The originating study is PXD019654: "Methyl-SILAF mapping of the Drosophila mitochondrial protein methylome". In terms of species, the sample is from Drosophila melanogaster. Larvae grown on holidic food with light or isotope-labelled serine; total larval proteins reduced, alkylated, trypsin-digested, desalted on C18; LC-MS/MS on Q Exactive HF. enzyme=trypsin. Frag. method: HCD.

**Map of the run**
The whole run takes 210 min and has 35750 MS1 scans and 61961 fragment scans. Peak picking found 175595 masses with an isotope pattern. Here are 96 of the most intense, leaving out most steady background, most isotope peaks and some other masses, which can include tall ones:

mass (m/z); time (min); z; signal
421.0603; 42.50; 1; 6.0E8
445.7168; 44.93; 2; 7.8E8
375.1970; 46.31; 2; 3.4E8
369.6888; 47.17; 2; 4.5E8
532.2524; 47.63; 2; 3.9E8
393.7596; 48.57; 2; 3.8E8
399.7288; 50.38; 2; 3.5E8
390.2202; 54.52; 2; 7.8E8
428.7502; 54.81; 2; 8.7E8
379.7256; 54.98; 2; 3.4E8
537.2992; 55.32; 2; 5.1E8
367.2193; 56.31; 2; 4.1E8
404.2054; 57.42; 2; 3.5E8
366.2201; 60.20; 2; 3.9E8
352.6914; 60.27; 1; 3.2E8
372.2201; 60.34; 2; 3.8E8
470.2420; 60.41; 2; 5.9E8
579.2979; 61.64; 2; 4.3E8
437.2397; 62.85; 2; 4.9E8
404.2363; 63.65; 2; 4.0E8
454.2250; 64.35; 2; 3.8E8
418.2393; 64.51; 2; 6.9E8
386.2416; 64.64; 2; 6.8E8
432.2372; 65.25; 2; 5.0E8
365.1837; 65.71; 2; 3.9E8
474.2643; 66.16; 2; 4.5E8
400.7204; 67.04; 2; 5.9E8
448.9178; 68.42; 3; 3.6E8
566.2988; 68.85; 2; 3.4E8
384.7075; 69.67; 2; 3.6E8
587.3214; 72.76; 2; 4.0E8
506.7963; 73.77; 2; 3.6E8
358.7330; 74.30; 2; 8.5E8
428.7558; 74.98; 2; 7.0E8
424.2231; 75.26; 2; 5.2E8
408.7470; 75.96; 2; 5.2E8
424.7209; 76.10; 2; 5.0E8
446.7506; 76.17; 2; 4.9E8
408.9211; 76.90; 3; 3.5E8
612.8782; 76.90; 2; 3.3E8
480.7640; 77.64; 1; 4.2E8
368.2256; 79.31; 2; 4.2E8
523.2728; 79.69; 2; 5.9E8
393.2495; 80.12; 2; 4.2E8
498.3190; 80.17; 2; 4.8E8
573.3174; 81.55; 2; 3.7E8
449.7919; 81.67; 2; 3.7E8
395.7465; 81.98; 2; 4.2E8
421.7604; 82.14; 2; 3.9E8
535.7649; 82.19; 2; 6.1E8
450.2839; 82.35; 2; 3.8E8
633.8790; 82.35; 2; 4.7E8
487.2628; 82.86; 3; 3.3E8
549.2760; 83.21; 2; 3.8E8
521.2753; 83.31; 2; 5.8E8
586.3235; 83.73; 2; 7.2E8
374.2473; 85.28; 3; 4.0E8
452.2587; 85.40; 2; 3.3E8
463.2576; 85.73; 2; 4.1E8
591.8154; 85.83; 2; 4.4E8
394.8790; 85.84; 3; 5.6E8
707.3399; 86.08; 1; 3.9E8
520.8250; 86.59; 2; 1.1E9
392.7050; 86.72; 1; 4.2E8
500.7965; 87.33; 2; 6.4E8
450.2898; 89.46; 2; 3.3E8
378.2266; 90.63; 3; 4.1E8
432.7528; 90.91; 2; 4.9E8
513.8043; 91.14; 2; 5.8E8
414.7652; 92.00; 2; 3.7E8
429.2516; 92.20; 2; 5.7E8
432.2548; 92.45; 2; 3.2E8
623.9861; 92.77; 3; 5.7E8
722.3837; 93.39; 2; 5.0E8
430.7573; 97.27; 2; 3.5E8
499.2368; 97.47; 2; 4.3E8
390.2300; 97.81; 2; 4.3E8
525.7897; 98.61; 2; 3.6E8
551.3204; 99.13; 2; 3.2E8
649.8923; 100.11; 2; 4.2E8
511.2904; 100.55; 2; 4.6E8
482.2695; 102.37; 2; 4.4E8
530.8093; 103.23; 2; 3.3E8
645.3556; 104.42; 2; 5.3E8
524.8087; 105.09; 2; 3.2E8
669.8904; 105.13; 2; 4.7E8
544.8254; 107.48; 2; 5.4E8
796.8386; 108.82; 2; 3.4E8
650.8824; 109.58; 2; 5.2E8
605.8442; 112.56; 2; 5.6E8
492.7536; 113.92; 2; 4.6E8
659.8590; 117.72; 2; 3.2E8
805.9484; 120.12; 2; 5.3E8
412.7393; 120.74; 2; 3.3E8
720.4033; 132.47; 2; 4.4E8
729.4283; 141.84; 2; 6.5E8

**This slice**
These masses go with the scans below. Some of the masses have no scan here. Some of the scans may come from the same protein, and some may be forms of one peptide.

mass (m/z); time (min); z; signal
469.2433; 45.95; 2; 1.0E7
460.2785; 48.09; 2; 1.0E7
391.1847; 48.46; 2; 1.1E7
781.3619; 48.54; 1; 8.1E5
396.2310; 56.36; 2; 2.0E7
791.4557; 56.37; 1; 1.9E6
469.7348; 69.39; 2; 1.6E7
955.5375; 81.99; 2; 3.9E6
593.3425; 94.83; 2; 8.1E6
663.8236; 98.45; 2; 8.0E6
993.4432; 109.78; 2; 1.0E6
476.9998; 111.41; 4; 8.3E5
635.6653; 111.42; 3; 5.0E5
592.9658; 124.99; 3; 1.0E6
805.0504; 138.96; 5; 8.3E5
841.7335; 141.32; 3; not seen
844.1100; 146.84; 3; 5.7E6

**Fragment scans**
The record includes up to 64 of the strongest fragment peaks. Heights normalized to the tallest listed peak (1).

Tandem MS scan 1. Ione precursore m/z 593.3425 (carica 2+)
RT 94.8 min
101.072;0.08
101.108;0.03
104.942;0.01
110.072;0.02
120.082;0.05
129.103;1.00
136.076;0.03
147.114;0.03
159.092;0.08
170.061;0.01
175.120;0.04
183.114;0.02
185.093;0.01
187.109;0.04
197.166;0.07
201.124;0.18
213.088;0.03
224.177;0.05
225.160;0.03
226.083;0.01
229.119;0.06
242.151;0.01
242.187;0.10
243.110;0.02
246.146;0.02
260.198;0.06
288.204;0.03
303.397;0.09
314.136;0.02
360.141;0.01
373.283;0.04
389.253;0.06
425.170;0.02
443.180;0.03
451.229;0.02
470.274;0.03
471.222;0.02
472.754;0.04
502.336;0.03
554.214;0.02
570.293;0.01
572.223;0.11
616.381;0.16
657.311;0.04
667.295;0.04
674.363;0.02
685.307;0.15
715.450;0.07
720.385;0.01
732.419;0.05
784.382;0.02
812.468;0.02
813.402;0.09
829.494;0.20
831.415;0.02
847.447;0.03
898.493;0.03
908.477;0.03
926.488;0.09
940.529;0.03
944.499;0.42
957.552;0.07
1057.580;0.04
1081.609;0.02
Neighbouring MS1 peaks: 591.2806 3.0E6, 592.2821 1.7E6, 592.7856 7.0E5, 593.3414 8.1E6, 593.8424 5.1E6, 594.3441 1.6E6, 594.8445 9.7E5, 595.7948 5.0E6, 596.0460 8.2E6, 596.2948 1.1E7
Peak labels:
- 260.198: y_2
- 373.283: y_3
- 732.419: y_6
- 847.447: y_7
- 944.499: y_8
- 472.754: y_8++
- 1057.580: y_9
- 242.187: b_2
- 813.402: b_7
- 926.488: b_8
- 224.177: b_2-H2O
- 225.160: b_2-NH3
- 908.477: b_8-H2O
- 101.108: a_1
- 898.493: a_8
- 314.136: int PDT
- 360.141: int TEE
- 443.180: int PDTE
- 572.223: int PDTEE
- 685.307: int PDTEEL
Possible sequences:
- KLPDTEELKL - 99%
Source protein: 3-hydroxyisobutyryl-CoA hydrolase, mitochondrial (Hibch, Q86BP1)

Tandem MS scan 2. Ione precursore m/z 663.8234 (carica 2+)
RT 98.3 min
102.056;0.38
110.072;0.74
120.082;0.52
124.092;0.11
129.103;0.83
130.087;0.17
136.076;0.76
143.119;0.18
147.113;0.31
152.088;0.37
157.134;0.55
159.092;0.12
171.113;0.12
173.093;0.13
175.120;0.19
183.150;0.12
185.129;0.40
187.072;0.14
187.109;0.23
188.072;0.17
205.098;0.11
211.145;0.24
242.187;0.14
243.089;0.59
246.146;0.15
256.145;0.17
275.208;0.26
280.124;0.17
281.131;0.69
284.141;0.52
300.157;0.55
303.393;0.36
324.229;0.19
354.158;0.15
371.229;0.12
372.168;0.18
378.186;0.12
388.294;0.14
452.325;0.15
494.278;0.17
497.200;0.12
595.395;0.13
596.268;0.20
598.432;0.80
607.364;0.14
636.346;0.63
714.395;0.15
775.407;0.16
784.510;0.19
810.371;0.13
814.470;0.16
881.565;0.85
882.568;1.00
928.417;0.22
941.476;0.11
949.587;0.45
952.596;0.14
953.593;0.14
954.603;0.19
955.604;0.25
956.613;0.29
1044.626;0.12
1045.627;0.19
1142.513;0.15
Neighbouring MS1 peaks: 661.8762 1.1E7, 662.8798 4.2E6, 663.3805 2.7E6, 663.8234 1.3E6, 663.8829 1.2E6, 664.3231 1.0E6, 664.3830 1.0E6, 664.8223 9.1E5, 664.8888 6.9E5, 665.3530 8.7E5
Peak labels:
- 205.098: y_1
- 928.417: y_7
- 1142.513: y_9
- 185.129: b_2
- 300.157: b_3
- 157.134: a_2
- 102.056: imm E
- 110.072: imm H
- 159.092: imm W
Possible sequences:
- LADVTEEHVQW - 50%
Source protein: 3-hydroxyisobutyryl-CoA hydrolase, mitochondrial (Hibch, Q86BP1), if the peptide is right

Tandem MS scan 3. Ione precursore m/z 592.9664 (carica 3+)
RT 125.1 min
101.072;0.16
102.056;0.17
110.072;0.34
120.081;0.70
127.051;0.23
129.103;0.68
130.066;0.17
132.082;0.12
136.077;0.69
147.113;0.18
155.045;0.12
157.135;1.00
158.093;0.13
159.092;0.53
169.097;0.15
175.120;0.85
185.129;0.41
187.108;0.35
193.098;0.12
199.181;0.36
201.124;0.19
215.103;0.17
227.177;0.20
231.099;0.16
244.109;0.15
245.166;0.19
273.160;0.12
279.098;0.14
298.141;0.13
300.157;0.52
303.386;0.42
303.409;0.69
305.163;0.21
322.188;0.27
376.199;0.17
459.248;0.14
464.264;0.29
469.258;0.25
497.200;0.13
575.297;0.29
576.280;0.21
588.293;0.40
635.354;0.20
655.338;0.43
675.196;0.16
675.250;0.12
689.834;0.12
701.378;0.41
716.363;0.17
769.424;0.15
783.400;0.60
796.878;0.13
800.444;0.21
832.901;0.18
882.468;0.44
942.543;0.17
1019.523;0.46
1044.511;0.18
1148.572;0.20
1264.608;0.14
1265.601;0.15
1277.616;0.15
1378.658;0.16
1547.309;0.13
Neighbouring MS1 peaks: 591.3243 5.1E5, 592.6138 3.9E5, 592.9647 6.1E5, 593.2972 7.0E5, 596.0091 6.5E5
Peak labels:
- 175.120: y_1
- 322.188: y_2
- 469.258: y_3
- 655.338: y_4
- 783.400: y_5
- 882.468: y_6
- 1019.523: y_7
- 1148.572: y_8
- 1277.616: y_9
- 1378.658: y_10
- 689.834: y_10++
- 796.878: y_12++
- 185.129: b_2
- 300.157: b_3
- 158.093: y_1-NH3
- 305.163: y_2-NH3
- 157.135: a_2
- 187.108: int DV-CO
- 201.124: int VT
- 215.103: int DV
- 231.099: int TE
- 497.200: int TEEH
- 101.072: imm Q
- 102.056: imm E
- 110.072: imm H
- 120.081: imm F
- 159.092: imm W
Possible sequences:
- LADVTEEHVQWFFR - 99%
Source protein: 3-hydroxyisobutyryl-CoA hydrolase, mitochondrial (Hibch, Q86BP1)

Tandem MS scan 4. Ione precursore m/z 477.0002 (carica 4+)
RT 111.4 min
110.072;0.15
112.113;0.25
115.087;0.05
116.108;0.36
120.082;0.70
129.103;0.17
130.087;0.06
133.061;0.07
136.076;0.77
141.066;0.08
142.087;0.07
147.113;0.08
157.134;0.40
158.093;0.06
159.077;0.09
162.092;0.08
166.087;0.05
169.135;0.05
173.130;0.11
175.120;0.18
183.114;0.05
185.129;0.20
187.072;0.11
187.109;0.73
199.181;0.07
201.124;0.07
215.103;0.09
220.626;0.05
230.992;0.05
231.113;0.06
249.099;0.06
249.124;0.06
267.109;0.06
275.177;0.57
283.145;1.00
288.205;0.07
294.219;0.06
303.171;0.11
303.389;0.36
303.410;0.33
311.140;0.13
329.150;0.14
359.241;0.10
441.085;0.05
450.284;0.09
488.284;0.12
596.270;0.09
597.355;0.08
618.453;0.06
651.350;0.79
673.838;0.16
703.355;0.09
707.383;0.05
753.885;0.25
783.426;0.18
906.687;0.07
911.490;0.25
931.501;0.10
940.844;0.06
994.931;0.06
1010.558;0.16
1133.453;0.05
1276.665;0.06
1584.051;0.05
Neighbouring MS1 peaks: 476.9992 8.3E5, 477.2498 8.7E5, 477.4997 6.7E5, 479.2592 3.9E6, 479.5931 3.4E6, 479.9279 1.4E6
Relative to scan 3, this peptide measures about 128.09 Da heavier. Shared peaks include scan 3's b_2. Moved by the same mass: that scan's y_2 to 450.284 (y_3 here), y_3 to 597.355 (y_4 here), y_4 to 783.426 (y_5 here), y_5 to 911.490 (y_6 here), y_6 to 1010.558 (y_7 here).
Peak labels:
- 147.113: y_1
- 450.284: y_3
- 597.355: y_4
- 783.426: y_5
- 911.490: y_6
- 1010.558: y_7
- 1276.665: y_9
- 703.355: y_10++
- 753.885: y_11++
- 185.129: b_2
- 129.103: y_1-H2O
- 130.087: y_1-NH3
- 157.134: a_2
- 110.072: imm H
- 120.082: imm F
Possible sequences:
- LADVTEEHVQWFFRK - 99%
Source protein: 3-hydroxyisobutyryl-CoA hydrolase, mitochondrial (Hibch, Q86BP1)

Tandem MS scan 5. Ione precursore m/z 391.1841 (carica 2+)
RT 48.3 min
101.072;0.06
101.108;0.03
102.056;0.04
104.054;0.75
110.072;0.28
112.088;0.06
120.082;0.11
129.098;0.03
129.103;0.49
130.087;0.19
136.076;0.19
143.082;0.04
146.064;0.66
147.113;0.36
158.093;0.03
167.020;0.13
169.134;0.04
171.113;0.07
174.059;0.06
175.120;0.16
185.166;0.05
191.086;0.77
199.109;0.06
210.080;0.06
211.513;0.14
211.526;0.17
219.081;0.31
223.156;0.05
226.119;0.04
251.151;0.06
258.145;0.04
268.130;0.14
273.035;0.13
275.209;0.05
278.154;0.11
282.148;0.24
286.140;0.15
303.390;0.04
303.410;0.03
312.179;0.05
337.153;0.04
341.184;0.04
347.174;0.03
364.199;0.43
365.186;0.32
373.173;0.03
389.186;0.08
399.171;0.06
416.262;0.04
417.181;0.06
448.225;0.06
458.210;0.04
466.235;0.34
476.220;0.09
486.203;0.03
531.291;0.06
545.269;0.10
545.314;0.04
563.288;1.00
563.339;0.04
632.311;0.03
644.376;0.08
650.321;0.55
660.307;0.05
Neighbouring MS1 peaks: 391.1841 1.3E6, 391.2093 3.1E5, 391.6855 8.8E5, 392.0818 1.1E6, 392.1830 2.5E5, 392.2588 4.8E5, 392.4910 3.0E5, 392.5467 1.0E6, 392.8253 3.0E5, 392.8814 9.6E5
Peak labels:
- 147.113: y_1
- 278.154: y_2
- 365.186: y_3
- 466.235: y_4
- 563.288: y_5
- 282.148: y_5++
- 650.321: y_6
- 219.081: b_2
- 417.181: b_4
- 129.103: y_1-H2O
- 130.087: y_1-NH3
- 347.174: y_3-H2O
- 448.225: y_4-H2O
- 632.311: y_6-H2O
- 399.171: b_4-H2O
- 486.203: b_5-H2O
- 191.086: a_2
- 389.186: a_4
- 171.113: int PT-CO
- 199.109: int PT
- 268.130: int SPT-H2O
- 286.140: int SPT
- 373.173: int SPTS
- 101.108: imm K
- 104.054: imm M
Possible sequences:
- MSPTSMK - 99%
Source protein: 3-hydroxyisobutyryl-CoA hydrolase, mitochondrial (Hibch, Q86BP1)

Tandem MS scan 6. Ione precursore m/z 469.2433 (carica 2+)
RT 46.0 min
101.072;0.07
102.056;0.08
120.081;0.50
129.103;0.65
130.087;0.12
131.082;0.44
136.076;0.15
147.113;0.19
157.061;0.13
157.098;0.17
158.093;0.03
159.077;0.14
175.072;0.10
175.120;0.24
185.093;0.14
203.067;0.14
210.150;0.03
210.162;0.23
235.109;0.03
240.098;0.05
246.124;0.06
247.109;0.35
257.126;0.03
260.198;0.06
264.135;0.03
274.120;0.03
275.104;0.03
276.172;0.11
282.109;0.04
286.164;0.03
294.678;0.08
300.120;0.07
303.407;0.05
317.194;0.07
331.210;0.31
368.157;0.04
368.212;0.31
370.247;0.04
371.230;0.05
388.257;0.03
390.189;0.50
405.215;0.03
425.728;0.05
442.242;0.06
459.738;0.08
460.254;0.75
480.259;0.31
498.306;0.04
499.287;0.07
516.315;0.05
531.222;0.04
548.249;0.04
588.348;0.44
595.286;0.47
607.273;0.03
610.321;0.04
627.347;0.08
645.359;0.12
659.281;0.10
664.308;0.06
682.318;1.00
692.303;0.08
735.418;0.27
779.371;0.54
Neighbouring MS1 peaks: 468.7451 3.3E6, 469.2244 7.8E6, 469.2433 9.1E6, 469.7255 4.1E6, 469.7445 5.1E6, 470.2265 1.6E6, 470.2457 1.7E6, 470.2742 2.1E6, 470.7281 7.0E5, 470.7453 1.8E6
Peak labels:
- 175.120: y_1
- 331.210: y_3
- 460.254: y_4
- 588.348: y_5
- 294.678: y_5++
- 735.418: y_6
- 368.212: y_6++
- 425.728: y_7++
- 203.067: b_2
- 607.273: b_5
- 158.093: y_1-NH3
- 442.242: y_4-H2O
- 286.164: y_5-NH3++
- 175.072: a_2
- 405.215: int FKE
- 102.056: imm E
- 120.081: imm F
Possible sequences:
- SDFKEGVR - 99%
Source protein: 3-hydroxyisobutyryl-CoA hydrolase, mitochondrial (Hibch, Q86BP1)
Likely co-fragmented peptide: SAPSDYAAR, charge 2, m/z 469.22; its peaks: b_2 159.077, y_3 317.194, y_4 480.259, y_5 595.286, y_6 682.318, y_7 779.371

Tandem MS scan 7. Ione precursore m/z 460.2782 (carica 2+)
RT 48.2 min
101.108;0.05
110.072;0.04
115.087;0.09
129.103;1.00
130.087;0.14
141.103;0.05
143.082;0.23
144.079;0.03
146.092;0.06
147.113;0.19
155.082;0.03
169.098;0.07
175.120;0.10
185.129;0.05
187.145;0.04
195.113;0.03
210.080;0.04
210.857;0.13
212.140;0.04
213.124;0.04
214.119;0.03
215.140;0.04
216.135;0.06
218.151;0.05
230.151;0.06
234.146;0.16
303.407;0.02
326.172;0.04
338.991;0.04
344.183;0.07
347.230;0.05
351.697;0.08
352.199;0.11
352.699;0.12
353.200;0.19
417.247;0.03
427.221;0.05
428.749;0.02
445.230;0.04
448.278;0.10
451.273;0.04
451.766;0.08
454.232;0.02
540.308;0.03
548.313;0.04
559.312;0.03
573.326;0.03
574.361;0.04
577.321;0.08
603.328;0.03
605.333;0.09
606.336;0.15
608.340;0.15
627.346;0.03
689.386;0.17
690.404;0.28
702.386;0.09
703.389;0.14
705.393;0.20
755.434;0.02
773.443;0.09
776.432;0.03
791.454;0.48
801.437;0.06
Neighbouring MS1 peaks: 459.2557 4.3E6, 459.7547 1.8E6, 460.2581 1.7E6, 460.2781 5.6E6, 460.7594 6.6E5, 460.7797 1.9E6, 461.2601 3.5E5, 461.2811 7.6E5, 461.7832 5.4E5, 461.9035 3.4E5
Peak labels:
- 147.113: y_1
- 234.146: y_2
- 347.230: y_3
- 448.278: y_4
- 577.321: y_5
- 690.404: y_6
- 791.454: y_7
- 230.151: b_2
- 573.326: b_5
- 773.443: b_7
- 129.103: y_1-H2O
- 130.087: y_1-NH3
- 216.135: y_2-H2O
- 559.312: y_5-H2O
- 212.140: b_2-H2O
- 213.124: b_2-NH3
- 755.434: b_7-H2O
- 101.108: a_1
- 451.273: parent-H2O++
- 451.766: parent-NH3++
- 326.172: int TLE-H2O
- 344.183: int TLE
- 445.230: int TLET
Possible sequences:
- KTLETLSK - 99%
Source protein: 3-hydroxyisobutyryl-CoA hydrolase, mitochondrial (Hibch, Q86BP1)

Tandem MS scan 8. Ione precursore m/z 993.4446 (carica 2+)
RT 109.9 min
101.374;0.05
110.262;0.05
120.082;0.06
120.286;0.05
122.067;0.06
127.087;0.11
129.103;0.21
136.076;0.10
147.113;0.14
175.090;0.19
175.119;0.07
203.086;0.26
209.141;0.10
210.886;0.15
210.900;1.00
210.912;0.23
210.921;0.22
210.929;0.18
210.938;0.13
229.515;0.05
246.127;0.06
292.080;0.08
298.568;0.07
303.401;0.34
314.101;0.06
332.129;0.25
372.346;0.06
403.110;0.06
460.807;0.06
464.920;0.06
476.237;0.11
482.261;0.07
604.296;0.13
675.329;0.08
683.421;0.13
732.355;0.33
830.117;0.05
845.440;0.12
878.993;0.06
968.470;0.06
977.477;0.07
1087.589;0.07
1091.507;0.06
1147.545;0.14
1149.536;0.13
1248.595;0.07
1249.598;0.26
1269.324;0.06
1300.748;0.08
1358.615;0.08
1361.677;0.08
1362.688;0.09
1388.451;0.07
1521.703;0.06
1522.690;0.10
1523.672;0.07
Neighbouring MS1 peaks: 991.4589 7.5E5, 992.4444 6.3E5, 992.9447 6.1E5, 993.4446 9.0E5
Peak labels: -
Possible sequences: none found

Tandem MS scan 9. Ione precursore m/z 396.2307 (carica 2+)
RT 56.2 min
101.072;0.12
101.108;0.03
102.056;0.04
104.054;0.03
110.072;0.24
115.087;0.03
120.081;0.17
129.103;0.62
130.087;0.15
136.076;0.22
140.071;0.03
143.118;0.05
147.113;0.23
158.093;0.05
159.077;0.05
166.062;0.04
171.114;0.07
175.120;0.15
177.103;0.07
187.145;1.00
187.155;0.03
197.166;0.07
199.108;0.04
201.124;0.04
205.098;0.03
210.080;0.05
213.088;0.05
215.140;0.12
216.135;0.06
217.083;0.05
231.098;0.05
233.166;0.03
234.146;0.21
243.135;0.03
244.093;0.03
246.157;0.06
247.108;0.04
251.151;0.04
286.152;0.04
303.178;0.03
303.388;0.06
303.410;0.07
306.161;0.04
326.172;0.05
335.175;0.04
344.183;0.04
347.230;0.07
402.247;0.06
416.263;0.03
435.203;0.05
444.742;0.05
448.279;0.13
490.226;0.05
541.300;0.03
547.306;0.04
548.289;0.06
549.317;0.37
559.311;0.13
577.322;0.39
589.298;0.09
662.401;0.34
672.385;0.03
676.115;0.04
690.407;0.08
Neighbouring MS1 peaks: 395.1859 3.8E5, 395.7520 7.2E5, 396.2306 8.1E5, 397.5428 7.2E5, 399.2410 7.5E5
Relative to scan 7, this peptide measures about 128.10 Da lighter. Shared peaks include that scan's y_1, y_2, y_3, y_4, y_5 and y_6.
Peak labels:
- 147.113: y_1
- 234.146: y_2
- 347.230: y_3
- 448.279: y_4
- 577.322: y_5
- 690.407: y_6
- 215.140: b_2
- 344.183: b_3
- 129.103: y_1-H2O
- 130.087: y_1-NH3
- 216.135: y_2-H2O
- 559.311: y_5-H2O
- 326.172: b_3-H2O
- 187.145: a_2
- 101.108: imm K
- 102.056: imm E
Possible sequences:
- TLETLSK - 99%
Source protein: 3-hydroxyisobutyryl-CoA hydrolase, mitochondrial (Hibch, Q86BP1)

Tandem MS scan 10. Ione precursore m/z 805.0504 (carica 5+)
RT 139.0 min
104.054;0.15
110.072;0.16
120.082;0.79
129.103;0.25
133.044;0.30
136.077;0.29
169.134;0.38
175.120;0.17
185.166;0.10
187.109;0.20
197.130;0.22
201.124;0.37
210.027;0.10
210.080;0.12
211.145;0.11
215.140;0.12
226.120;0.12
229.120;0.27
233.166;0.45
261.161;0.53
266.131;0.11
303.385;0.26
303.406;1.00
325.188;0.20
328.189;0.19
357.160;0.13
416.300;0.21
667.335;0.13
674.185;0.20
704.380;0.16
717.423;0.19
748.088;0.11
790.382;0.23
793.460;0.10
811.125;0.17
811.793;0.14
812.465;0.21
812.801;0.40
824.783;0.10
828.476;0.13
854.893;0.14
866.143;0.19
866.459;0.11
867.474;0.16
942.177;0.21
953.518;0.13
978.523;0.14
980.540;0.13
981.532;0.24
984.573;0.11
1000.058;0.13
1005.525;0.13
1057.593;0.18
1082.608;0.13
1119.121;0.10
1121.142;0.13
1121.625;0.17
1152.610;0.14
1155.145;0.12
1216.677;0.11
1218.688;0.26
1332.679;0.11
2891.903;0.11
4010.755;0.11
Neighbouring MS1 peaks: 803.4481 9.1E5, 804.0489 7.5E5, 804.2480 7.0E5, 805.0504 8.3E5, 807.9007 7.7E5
Peak labels: -
Possible sequences: unassigned

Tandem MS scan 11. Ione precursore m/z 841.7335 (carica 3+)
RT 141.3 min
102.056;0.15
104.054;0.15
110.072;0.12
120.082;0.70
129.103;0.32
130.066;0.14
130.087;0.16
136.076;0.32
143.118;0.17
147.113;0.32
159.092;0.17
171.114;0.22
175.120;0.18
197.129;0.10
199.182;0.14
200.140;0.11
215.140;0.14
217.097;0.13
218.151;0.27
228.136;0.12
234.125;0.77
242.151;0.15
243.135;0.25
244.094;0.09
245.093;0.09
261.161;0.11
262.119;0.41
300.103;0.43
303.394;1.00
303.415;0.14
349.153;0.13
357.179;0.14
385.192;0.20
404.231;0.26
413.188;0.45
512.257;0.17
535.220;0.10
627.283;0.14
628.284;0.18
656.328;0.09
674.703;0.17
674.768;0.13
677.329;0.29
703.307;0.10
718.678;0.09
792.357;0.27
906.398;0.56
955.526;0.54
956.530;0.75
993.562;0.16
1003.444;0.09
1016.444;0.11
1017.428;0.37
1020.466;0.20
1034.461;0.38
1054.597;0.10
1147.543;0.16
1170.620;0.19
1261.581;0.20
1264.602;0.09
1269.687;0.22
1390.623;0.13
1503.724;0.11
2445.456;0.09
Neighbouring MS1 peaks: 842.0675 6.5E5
Peak labels:
- 147.113: y_1
- 218.151: y_2
- 404.231: y_3
- 677.329: y_6
- 792.357: y_7
- 906.398: y_8
- 1034.461: y_9
- 1147.543: y_10
- 1261.581: y_11
- 1390.623: y_12
- 1503.724: y_13
- 262.119: b_2
- 349.153: b_3
- 535.220: b_5
- 1020.466: b_10
- 129.103: y_1-H2O
- 130.087: y_1-NH3
- 200.140: y_2-H2O
- 1016.444: y_9-H2O
- 1017.428: y_9-NH3
- 245.093: b_2-NH3
- 703.307: b_7-H2O
- 1003.444: b_10-NH3
- 234.125: a_2
- 143.118: int GI-CO
- 171.114: int GI
- 215.140: int LE-CO
- 228.136: int NL
- 242.151: int LQ
- 243.135: int LE
- 244.094: int EN
- 357.179: int LEN
- 102.056: imm E
- 120.082: imm F
- 159.092: imm W
Possible sequences:
- NFSADSVEGILENLQNDGSEWAK - 99%
Source protein: 3-hydroxyisobutyryl-CoA hydrolase, mitochondrial (Hibch, Q86BP1)

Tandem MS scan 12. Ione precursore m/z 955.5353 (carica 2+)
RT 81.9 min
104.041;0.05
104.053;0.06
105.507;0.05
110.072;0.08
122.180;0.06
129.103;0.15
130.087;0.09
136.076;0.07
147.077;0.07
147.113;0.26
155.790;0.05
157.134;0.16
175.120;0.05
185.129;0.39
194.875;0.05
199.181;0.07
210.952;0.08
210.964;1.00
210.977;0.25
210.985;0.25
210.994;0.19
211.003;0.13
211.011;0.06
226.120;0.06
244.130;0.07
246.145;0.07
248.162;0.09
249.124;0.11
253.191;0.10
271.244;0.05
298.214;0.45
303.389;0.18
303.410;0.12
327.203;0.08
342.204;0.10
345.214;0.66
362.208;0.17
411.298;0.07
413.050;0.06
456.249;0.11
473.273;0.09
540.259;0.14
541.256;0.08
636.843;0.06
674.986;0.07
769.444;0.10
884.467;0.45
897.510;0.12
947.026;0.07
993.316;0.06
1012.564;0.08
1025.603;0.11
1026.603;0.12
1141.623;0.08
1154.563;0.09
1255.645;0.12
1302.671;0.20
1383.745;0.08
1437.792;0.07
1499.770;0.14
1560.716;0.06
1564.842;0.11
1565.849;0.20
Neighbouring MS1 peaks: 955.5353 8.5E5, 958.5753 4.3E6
Peak labels:
- 147.113: y_1
- 248.162: y_2
- 345.214: y_3
- 473.273: y_4
- 884.467: y_7
- 1012.564: y_8
- 1255.645: y_10
- 1383.745: y_11
- 185.129: b_2
- 298.214: b_3
- 411.298: b_4
- 769.444: b_7
- 897.510: b_8
- 1025.603: b_9
- 1564.842: b_13
- 129.103: y_1-H2O
- 130.087: y_1-NH3
- 327.203: y_3-H2O
- 456.249: y_4-NH3
- 157.134: a_2
- 226.120: int PQ
- 244.130: int DK
- 342.204: int LID
- 540.259: int PQWQ
- 1026.603: b_9 13C
- 1565.849: b_13 13C
Possible sequences:
- ALLIDKDQKPQWQPTK at M+1 - 99%
Source protein: 3-hydroxyisobutyryl-CoA hydrolase, mitochondrial (Hibch, Q86BP1)

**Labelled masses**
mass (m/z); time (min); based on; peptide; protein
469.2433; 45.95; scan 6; SDFKEGVR; Hibch
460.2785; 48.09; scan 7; KTLETLSK; Hibch
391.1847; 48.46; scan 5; MSPTSMK; Hibch
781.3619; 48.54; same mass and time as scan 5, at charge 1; MSPTSMK; Hibch
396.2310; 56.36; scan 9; TLETLSK; Hibch
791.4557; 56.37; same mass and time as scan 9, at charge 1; TLETLSK; Hibch
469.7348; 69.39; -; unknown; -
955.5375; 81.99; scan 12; ALLIDKDQKPQWQPTK at M+1; Hibch
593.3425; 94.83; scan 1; KLPDTEELKL; Hibch
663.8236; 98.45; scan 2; LADVTEEHVQW (only a guess); Hibch, if the peptide is right
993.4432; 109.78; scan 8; unknown; -
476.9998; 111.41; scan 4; LADVTEEHVQWFFRK; Hibch
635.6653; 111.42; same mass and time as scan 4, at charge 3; LADVTEEHVQWFFRK; Hibch
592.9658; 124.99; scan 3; LADVTEEHVQWFFR; Hibch
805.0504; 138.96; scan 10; unknown; -
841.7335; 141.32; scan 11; NFSADSVEGILENLQNDGSEWAK; Hibch
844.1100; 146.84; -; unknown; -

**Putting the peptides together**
- Scans 1, 3, 4, 5, 6, 7, 9, 11 and 12: 9 peptides of 3-hydroxyisobutyryl-CoA hydrolase, mitochondrial (Hibch, Q86BP1). These scans cover residues 270-307 and 339-386 of its 386 residues. Scan 2 may belong here too.